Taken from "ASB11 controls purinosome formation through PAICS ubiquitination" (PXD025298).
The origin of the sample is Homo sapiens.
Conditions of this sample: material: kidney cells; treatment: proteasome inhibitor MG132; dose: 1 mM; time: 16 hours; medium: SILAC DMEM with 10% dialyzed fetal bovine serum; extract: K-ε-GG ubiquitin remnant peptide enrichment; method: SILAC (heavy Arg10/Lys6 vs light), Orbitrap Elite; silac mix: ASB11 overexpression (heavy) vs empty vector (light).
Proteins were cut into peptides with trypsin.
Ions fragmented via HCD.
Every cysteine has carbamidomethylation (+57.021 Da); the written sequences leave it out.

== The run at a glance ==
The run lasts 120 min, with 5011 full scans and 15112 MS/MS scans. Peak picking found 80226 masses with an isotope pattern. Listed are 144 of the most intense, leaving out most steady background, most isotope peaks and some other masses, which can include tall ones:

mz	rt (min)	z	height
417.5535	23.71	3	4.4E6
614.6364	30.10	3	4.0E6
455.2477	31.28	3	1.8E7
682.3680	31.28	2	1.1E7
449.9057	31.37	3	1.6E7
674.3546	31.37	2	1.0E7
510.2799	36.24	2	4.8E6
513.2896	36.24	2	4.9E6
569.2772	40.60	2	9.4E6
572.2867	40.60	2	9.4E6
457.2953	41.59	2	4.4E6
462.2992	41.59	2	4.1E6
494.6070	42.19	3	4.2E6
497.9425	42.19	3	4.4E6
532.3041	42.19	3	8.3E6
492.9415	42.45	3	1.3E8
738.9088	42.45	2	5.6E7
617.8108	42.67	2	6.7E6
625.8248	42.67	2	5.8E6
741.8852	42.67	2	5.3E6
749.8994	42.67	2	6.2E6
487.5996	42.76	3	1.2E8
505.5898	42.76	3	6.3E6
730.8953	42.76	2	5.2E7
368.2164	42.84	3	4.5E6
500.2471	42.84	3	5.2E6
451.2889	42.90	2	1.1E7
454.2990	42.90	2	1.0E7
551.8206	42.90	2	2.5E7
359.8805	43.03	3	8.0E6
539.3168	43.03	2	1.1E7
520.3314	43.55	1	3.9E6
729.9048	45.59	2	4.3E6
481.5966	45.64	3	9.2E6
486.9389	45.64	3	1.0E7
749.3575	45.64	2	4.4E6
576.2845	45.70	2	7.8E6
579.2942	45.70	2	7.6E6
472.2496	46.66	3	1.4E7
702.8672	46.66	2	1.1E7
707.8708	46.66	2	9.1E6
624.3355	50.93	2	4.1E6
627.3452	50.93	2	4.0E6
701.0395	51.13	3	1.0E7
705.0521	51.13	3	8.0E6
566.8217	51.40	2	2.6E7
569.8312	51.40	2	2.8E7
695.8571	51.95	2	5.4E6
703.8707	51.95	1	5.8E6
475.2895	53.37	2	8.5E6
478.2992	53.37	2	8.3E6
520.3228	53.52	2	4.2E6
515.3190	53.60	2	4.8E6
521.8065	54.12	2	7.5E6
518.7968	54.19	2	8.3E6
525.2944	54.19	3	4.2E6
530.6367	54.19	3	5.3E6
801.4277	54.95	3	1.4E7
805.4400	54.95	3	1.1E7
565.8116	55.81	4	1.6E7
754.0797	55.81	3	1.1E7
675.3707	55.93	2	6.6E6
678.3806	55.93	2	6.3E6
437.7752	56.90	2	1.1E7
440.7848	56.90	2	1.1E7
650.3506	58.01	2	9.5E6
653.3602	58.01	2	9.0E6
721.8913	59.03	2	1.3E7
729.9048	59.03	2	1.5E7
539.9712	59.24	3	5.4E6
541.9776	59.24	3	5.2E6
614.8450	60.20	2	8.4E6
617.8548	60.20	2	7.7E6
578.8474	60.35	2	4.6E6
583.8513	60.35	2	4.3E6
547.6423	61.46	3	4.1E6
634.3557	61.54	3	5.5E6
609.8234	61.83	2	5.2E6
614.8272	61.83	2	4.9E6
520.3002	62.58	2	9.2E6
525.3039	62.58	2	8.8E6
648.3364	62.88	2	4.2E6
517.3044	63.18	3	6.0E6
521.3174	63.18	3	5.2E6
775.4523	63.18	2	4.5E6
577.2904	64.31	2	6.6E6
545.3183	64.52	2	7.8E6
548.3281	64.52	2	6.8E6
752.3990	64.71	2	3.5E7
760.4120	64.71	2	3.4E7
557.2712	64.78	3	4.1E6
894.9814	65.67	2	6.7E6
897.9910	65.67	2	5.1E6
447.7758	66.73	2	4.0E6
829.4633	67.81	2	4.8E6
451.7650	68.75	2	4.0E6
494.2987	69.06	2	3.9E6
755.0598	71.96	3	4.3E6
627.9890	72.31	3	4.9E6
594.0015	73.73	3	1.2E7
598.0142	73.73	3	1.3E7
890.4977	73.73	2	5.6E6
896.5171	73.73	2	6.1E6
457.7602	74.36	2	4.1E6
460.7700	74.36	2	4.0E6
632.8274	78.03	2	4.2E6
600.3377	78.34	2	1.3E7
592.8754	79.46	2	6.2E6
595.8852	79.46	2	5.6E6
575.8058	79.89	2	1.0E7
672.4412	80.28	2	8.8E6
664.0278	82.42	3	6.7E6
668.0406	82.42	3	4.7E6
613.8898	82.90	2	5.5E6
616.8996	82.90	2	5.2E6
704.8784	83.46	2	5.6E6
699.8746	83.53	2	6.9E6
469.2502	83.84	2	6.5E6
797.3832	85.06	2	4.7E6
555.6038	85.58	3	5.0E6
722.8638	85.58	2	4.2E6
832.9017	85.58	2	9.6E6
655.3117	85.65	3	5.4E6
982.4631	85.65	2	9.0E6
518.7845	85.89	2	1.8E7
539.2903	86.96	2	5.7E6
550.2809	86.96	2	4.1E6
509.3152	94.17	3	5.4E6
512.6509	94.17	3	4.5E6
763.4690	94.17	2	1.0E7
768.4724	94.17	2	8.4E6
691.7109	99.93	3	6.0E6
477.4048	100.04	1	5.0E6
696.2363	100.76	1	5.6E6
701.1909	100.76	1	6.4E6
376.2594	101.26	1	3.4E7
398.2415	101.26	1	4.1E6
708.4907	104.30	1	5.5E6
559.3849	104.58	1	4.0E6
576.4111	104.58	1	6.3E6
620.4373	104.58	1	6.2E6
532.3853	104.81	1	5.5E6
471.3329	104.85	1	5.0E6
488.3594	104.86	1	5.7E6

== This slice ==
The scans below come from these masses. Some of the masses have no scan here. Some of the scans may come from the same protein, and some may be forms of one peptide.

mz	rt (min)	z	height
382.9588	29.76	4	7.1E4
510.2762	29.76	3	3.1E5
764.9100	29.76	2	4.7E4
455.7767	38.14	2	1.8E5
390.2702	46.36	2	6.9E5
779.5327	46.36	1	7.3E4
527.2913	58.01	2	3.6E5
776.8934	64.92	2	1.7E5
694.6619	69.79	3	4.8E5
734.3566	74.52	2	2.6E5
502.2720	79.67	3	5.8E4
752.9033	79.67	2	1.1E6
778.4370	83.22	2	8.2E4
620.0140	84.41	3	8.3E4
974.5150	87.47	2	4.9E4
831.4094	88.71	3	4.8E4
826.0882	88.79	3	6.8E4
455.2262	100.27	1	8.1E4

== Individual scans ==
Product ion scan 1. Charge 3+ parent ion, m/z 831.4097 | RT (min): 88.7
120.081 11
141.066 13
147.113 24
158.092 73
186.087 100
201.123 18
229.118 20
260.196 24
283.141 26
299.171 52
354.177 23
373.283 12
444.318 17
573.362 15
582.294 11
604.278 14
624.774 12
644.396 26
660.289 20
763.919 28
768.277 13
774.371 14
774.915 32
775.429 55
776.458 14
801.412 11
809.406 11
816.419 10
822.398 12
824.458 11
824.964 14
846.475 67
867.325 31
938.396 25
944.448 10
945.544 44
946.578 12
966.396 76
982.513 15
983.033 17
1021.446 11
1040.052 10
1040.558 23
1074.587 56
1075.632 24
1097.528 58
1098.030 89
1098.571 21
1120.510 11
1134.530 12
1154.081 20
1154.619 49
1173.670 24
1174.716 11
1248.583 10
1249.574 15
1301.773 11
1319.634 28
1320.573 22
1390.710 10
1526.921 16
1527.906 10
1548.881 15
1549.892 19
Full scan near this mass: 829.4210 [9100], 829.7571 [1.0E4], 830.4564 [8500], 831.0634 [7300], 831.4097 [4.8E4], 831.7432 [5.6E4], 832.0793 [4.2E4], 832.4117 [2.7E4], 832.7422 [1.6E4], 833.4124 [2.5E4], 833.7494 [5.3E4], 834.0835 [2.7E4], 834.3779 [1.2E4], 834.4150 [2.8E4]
Ranked matches: unknown

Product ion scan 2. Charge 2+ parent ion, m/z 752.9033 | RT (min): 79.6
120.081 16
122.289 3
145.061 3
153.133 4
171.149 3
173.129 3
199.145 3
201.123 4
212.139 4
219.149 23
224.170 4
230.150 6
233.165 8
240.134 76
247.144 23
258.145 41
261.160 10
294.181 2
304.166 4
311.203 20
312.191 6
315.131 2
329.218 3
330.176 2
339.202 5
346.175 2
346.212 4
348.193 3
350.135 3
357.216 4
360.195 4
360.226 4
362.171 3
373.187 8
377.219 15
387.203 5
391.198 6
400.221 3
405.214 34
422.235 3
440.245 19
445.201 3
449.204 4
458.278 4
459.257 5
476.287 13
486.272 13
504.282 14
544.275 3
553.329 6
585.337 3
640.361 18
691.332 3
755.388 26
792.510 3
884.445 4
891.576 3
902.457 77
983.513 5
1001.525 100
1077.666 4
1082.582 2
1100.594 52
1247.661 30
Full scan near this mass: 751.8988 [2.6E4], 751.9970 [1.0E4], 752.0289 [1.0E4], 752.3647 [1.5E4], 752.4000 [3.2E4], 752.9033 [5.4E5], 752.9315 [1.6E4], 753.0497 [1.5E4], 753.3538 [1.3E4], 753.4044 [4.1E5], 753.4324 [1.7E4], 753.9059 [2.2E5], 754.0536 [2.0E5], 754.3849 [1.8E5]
Ranked matches:
- GSIFVVFDSIESAK(+6) (confident)
Protein: Lupus La protein (SSB, P05455)
Matched peaks:
  153.133 y1
  224.170 y2
  311.203 y3
  440.245 y4
  553.329 y5
  640.361 y6
  755.388 y7
  902.457 y8
  1001.525 y9
  1100.594 y10
  1247.661 y11
  145.061 b2
  258.145 b3
  405.214 b4
  504.282 b5
  422.235 y4-H2O
  884.445 y8-H2O
  983.513 y9-H2O
  1082.582 y10-H2O
  240.134 b3-H2O
  387.203 b4-H2O
  486.272 b5-H2O
  585.337 b6-H2O
  230.150 a3
  377.219 a4
  476.287 a5
  171.149 internal VV-CO
  173.129 internal SI-CO
  199.145 internal VV
  201.123 internal SI
  219.149 internal FV-CO
  233.165 internal IF-CO
  247.144 internal FV
  261.160 internal IF
  330.176 internal SIF-H2O
  346.212 internal FVV
  348.193 internal SIF
  350.135 internal FDS
  360.226 internal IFV
  362.171 internal VFD
  449.204 internal VFDS
  120.081 immonium F

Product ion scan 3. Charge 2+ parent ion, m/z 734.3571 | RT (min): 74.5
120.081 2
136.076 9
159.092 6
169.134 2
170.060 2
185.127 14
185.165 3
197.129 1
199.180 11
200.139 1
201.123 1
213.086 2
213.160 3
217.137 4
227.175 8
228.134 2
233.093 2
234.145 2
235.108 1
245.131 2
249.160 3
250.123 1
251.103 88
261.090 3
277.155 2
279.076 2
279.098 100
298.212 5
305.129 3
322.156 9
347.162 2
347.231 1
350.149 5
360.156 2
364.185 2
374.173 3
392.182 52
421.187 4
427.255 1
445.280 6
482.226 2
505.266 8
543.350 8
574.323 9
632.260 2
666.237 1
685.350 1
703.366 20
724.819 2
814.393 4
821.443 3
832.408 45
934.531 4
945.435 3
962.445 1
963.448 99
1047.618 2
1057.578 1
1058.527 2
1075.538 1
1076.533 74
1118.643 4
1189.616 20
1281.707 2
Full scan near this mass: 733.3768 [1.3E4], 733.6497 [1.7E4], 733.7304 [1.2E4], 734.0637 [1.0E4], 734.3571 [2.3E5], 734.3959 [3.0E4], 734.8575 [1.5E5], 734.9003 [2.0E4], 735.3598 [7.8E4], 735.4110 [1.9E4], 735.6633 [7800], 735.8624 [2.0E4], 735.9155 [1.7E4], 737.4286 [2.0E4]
Ranked matches:
- DYLLMEEEFIR(+10) (confident)
Protein: 26S proteasome regulatory subunit 4 (PSMC1, P62191)
Matched peaks:
  185.127 y1
  298.212 y2
  445.280 y3
  574.323 y4
  703.366 y5
  832.408 y6
  963.448 y7
  482.226 y7²⁺
  1076.533 y8
  1189.616 y9
  279.098 b2
  392.182 b3
  505.266 b4
  685.350 y5-H2O
  814.393 y6-H2O
  945.435 y7-H2O
  1058.527 y8-H2O
  261.090 b2-H2O
  374.173 b3-H2O
  251.103 a2
  364.185 a3
  199.180 internal LL-CO
  217.137 internal LM-CO
  227.175 internal LL
  245.131 internal LM
  249.160 internal YL-CO
  277.155 internal YL
  120.081 immonium F
  136.076 immonium Y

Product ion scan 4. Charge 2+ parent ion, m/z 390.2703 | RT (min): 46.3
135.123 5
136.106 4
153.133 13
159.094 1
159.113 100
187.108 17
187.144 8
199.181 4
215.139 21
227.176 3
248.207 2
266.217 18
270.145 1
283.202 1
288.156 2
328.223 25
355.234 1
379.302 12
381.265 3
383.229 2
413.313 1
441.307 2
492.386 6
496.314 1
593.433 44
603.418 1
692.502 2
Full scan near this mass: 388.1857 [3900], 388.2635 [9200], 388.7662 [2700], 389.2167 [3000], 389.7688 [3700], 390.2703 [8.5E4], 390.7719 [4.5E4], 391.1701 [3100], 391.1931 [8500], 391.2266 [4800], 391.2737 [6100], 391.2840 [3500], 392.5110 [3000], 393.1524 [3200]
Ranked matches:
- SVTLLIK(+6) (confident)
Protein: T-complex protein 1 subunit zeta (CCT6A, P40227)
Matched peaks:
  153.133 y1
  266.217 y2
  379.302 y3
  492.386 y4
  593.433 y5
  692.502 y6
  187.108 b2
  288.156 b3
  135.123 y1-H2O
  136.106 y1-NH3
  248.207 y2-H2O
  270.145 b3-H2O
  383.229 b4-H2O
  496.314 b5-H2O
  159.113 a2
  381.265 precursor-H2O²⁺
  187.144 internal TL-CO
  199.181 internal LL-CO
  215.139 internal TL
  227.176 internal LL
  328.223 internal TLL
  441.307 internal TLLI

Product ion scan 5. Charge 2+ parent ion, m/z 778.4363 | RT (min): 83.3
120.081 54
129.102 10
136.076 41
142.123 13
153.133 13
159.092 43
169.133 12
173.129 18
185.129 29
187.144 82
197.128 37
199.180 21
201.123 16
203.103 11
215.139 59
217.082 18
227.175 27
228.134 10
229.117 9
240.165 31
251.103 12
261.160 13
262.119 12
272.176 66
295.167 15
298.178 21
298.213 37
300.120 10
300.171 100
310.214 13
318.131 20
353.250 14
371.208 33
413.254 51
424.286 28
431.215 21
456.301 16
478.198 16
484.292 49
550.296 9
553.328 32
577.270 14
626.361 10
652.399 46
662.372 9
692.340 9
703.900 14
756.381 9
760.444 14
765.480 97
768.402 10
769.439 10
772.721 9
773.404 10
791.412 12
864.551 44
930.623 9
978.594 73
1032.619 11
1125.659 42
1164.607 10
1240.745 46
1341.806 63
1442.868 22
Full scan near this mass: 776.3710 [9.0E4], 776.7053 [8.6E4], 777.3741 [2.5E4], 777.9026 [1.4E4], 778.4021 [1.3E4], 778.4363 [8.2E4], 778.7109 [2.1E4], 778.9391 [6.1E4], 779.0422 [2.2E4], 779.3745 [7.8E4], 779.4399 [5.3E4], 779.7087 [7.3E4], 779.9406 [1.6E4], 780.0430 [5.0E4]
Ranked matches:
- LTTDFNVIVEALSK(+6) (confident)
Protein: Lupus La protein (SSB, P05455)
Matched peaks:
  153.133 y1
  240.165 y2
  353.250 y3
  424.286 y4
  553.328 y5
  652.399 y6
  765.480 y7
  864.551 y8
  978.594 y9
  1125.659 y10
  215.139 b2
  431.215 b4
  662.372 y12-H2O²⁺
  197.128 b2-H2O
  298.178 b3-H2O
  187.144 a2
  769.439 precursor-H2O²⁺
  173.129 internal LS-CO
  185.129 internal AL
  201.123 internal LS
  203.103 internal TT
  217.082 internal TD
  229.117 internal VE
  262.119 internal FN
  300.120 internal TTD-H2O
  318.131 internal TTD
  478.198 internal TDFN
  120.081 immonium F

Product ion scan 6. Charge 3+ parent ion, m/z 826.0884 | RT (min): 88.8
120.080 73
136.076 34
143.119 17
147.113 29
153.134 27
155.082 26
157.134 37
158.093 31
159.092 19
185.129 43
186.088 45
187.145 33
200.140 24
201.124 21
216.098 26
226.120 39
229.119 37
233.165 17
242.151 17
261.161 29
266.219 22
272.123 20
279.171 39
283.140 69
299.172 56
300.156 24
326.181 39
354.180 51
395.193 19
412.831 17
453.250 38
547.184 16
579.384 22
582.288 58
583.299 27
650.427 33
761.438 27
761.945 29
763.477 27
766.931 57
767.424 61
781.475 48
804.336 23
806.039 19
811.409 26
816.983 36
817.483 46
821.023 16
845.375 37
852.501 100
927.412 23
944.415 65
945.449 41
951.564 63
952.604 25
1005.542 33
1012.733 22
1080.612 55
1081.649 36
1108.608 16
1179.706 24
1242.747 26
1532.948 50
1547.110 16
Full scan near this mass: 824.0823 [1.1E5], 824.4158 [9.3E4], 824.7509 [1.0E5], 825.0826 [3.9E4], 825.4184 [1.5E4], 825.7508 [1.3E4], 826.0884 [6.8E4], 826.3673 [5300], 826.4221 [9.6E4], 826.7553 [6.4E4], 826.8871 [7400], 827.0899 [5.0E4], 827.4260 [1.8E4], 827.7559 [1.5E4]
Ranked matches:
- NAIDDGCVVPGAGAVEVAMAEALIK(+6) (confident)
Protein: T-complex protein 1 subunit zeta (CCT6A, P40227)
Matched peaks:
  153.134 y1
  266.219 y2
  579.384 y5
  650.427 y6
  781.475 y7
  852.501 y8
  951.564 y9
  1080.612 y10
  1179.706 y11
  766.931 y16²⁺
  186.088 b2
  299.172 b3
  944.415 b9
  927.412 b9-NH3
  158.093 a2
  226.120 internal PGA
  272.123 internal AEA
  283.140 internal PGAG
  300.156 internal AID
  354.180 internal PGAGA
  453.250 internal PGAGAV
  767.424 y16²⁺+i

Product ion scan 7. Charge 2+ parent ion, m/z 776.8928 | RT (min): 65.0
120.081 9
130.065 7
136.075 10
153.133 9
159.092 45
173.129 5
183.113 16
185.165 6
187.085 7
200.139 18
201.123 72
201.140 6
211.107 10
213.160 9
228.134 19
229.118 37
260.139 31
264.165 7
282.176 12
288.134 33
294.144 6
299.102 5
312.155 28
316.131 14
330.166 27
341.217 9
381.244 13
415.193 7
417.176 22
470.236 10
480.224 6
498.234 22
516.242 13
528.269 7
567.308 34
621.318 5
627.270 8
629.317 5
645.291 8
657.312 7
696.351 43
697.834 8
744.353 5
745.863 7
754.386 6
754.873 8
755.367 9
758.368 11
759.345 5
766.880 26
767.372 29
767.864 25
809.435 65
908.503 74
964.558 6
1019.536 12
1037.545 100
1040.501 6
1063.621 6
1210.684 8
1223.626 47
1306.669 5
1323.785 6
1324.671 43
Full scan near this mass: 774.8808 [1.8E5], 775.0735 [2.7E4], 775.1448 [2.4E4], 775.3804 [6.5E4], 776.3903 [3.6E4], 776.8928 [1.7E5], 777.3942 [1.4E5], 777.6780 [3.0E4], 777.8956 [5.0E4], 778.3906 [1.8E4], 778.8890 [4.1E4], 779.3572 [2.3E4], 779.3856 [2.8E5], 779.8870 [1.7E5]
Ranked matches:
- EVTWEVLEGEVEK(+6) (confident)
Protein: Lupus La protein (SSB, P05455)
Matched peaks:
  153.133 y1
  282.176 y2
  381.244 y3
  567.308 y5
  696.351 y6
  809.435 y7
  908.503 y8
  1037.545 y9
  1223.626 y10
  1324.671 y11
  229.118 b2
  330.166 b3
  516.242 b4
  645.291 b5
  744.353 b6
  264.165 y2-H2O
  1019.536 y9-H2O
  1306.669 y11-H2O
  211.107 b2-H2O
  312.155 b3-H2O
  498.234 b4-H2O
  201.123 a2
  185.165 internal VL-CO
  213.160 internal VL
  260.139 internal TW-CO
  288.134 internal TW
  316.131 internal WE
  415.193 internal WEV
  417.176 internal TWE
  159.092 immonium W

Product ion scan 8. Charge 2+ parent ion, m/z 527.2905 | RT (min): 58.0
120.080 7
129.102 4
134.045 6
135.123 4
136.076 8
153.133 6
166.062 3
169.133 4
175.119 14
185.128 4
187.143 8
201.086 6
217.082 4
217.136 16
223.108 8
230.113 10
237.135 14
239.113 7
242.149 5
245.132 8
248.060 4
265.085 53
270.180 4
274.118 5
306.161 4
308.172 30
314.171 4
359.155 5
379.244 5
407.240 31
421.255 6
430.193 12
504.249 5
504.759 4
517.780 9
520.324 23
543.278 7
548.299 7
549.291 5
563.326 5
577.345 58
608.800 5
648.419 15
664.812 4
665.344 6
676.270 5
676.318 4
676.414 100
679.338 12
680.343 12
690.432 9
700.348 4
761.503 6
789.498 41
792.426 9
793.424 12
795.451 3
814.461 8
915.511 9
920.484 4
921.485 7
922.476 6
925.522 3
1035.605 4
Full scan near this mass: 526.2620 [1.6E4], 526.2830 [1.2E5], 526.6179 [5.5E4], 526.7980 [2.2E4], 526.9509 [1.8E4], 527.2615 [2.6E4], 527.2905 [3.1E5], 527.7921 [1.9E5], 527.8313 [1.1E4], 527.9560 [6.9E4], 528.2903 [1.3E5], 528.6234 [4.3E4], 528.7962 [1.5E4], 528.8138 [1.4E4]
Ranked matches:
- VHAVIGVLMD (confident)
Protein: 26S proteasome regulatory subunit 4 (PSMC1, P62191)
Matched peaks:
  134.045 y1
  265.085 y2
  237.135 b2
  308.172 b3
  407.240 b4
  520.324 b5
  577.345 b6
  676.414 b7
  789.498 b8
  379.244 a4
  648.419 a7
  761.503 a8
  217.136 internal LM-CO
  245.132 internal LM
  270.180 internal VIG
  421.255 internal HAVI

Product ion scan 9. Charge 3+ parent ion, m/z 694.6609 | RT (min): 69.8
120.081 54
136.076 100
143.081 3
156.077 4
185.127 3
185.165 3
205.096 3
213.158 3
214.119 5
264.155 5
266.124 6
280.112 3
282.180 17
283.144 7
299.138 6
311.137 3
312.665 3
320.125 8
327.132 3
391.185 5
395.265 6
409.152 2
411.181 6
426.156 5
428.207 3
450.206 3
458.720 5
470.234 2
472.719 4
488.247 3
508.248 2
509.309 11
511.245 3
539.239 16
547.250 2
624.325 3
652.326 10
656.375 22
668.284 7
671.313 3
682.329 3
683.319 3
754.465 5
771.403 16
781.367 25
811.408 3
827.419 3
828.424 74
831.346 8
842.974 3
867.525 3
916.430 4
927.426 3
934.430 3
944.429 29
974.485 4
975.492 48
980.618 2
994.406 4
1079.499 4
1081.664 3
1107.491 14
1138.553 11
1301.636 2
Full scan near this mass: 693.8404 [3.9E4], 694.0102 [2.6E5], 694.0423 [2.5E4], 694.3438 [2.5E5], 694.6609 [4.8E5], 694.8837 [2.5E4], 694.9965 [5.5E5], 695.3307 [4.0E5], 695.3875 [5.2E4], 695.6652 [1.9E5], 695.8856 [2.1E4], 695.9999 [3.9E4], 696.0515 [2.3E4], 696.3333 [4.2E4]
Ranked matches:
- ICHQIEYYFGDFNLPR(+10) (confident)
Protein: Lupus La protein (SSB, P05455)
Matched peaks:
  185.127 y1
  282.180 y2
  395.265 y3
  509.309 y4
  656.375 y5
  771.403 y6
  828.424 y7
  975.492 y8
  488.247 y8²⁺
  1138.553 y9
  411.181 b3
  539.239 b4
  652.326 b5
  781.367 b6
  391.185 b6²⁺
  944.429 b7
  472.719 b7²⁺
  1107.491 b8
  511.245 a4
  624.325 a5
  916.430 a7
  1079.499 a8
  205.096 internal FG
  266.124 internal HQ
  283.144 internal YF-CO
  299.138 internal YY-CO
  311.137 internal YF
  320.125 internal FGD
  327.132 internal YY
  426.156 internal CHQ
  508.248 internal HQIE
  120.081 immonium F
  136.076 immonium Y

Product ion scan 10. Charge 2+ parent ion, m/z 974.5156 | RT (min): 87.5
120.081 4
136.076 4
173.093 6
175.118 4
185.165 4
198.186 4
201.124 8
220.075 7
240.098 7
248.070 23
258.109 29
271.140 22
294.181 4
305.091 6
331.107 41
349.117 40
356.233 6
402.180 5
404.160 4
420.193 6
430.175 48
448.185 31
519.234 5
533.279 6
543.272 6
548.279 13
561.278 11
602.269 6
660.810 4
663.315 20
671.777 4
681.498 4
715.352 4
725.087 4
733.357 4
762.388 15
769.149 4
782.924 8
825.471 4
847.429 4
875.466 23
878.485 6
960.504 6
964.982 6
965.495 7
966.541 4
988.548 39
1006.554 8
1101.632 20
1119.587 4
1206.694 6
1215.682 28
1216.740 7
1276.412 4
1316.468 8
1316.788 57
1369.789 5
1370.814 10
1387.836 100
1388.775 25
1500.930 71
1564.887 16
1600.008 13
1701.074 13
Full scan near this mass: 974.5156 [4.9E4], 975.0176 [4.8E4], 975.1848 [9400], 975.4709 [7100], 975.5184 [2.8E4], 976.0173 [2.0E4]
Ranked matches:
- SCTVIATNILLVDEIMR (confident)
Protein: T-complex protein 1 subunit zeta (CCT6A, P40227) (or a close relative)
Matched peaks:
  175.118 y1
  548.279 y4
  663.315 y5
  762.388 y6
  875.466 y7
  988.548 y8
  1101.632 y9
  1215.682 y10
  248.070 b2
  349.117 b3
  448.185 b4
  561.278 b5
  733.357 b7
  331.107 b3-H2O
  430.175 b4-H2O
  715.352 b7-H2O
  220.075 a2
  420.193 a4
  533.279 a5
  965.495 precursor-H2O²⁺
  173.093 internal AT
  201.124 internal TV

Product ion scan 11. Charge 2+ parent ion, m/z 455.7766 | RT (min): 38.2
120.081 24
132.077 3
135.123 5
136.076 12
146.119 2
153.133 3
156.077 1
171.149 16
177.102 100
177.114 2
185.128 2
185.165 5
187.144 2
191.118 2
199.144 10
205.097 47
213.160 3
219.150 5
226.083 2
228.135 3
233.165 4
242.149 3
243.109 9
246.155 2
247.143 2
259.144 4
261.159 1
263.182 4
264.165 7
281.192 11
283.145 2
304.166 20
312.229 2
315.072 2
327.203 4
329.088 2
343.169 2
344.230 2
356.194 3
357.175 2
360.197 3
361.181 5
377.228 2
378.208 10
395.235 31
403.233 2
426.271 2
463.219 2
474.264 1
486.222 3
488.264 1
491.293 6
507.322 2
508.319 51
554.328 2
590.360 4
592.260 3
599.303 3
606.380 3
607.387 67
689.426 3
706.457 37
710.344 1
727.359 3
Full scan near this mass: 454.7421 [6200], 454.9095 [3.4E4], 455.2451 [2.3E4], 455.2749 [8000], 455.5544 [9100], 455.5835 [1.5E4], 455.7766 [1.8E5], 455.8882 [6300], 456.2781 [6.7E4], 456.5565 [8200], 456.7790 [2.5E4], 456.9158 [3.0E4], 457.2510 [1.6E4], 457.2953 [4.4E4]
Ranked matches:
- GFVVINQK(+6) (confident)
Protein: T-complex protein 1 subunit zeta (CCT6A, P40227) (or a close relative)
Matched peaks:
  153.133 y1
  281.192 y2
  395.235 y3
  508.319 y4
  607.387 y5
  706.457 y6
  205.097 b2
  304.166 b3
  403.233 b4
  135.123 y1-H2O
  263.182 y2-H2O
  264.165 y2-NH3
  377.228 y3-H2O
  378.208 y3-NH3
  491.293 y4-NH3
  590.360 y5-NH3
  689.426 y6-NH3
  177.102 a2
  171.149 internal VV-CO
  185.165 internal VI-CO
  199.144 internal VV
  213.160 internal VI
  219.150 internal FV-CO
  228.135 internal IN
  243.109 internal NQ
  247.143 internal FV
  312.229 internal VVI
  327.203 internal VIN
  356.194 internal INQ
  426.271 internal VVIN
  120.081 immonium F

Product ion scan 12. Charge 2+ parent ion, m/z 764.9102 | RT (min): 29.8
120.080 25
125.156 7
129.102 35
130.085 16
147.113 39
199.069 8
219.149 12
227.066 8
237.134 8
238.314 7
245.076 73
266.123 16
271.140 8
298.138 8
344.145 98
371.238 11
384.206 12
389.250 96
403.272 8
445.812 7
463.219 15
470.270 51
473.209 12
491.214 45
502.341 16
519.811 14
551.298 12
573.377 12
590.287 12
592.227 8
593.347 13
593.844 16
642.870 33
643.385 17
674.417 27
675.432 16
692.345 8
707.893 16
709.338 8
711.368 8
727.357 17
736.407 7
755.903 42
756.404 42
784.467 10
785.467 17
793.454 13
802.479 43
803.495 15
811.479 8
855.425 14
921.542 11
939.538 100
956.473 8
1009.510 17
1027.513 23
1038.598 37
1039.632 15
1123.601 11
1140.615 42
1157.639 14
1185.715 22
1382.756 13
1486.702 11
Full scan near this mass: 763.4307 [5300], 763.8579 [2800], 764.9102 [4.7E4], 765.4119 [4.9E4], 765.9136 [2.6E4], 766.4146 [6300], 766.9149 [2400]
Ranked matches:
- EDVFVHQTAIK(gg)K (confident)
Protein: Y-box-binding protein 1 (YBX1, P67809) (or a close relative)
Matched peaks:
  147.113 y1
  389.250 y2
  502.341 y3
  573.377 y4
  674.417 y5
  802.479 y6
  939.538 y7
  470.270 y7²⁺
  1038.598 y8
  519.811 y8²⁺
  1185.715 y9
  593.347 y9²⁺
  642.870 y10²⁺
  245.076 b2
  344.145 b3
  491.214 b4
  590.287 b5
  727.357 b6
  855.425 b7
  956.473 b8
  1027.513 b9
  1382.756 b11
  129.102 y1-H2O
  130.085 y1-NH3
  371.238 y2-H2O
  784.467 y6-H2O
  785.467 y6-NH3
  921.542 y7-H2O
  227.066 b2-H2O
  473.209 b4-H2O
  709.338 b6-H2O
  1009.510 b9-H2O
  463.219 a4
  755.903 precursor-H2O²⁺
  756.404 precursor-NH3²⁺
  237.134 internal VH
  266.123 internal HQ
  384.206 internal FVH
  120.080 immonium F
  593.844 y9²⁺+i
  803.495 y6+i

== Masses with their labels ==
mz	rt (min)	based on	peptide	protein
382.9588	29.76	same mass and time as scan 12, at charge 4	EDVFVHQTAIK(gg)K	YBX1 (or a close relative)
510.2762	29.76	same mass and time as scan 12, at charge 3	EDVFVHQTAIK(gg)K	YBX1 (or a close relative)
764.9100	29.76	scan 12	EDVFVHQTAIK(gg)K	YBX1 (or a close relative)
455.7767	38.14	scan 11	GFVVINQK(+6)	CCT6A (or a close relative)
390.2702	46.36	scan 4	SVTLLIK(+6)	CCT6A
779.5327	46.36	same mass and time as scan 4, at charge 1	SVTLLIK(+6)	CCT6A
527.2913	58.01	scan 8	VHAVIGVLMD	PSMC1
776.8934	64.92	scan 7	EVTWEVLEGEVEK(+6)	SSB
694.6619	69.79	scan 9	ICHQIEYYFGDFNLPR(+10)	SSB
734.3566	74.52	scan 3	DYLLMEEEFIR(+10)	PSMC1
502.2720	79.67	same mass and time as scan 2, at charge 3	GSIFVVFDSIESAK(+6)	SSB
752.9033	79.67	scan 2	GSIFVVFDSIESAK(+6)	SSB
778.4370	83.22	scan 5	LTTDFNVIVEALSK(+6)	SSB
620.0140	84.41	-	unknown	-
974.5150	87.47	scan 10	SCTVIATNILLVDEIMR	CCT6A (or a close relative)
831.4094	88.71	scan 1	unknown	-
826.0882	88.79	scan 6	NAIDDGCVVPGAGAVEVAMAEALIK(+6)	CCT6A
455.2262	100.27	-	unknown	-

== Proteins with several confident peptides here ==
- Scans 2, 5, 7 and 9: 4 peptides of Lupus La protein (SSB, P05455). These scans cover residues 17-32, 61-74, 152-165 and 300-312 of its 408 residues.
- Scans 3 and 8: 2 peptides of 26S proteasome regulatory subunit 4 (PSMC1, P62191). These scans cover residues 70-80 and 156-165 of its 440 residues.
- Scans 4, 6, 10 and 11: 4 peptides of T-complex protein 1 subunit zeta (CCT6A, P40227). These scans cover residues 288-295, 371-377, 400-424 and 507-523 of its 531 residues. 2 of the peptides could also come from a close relative.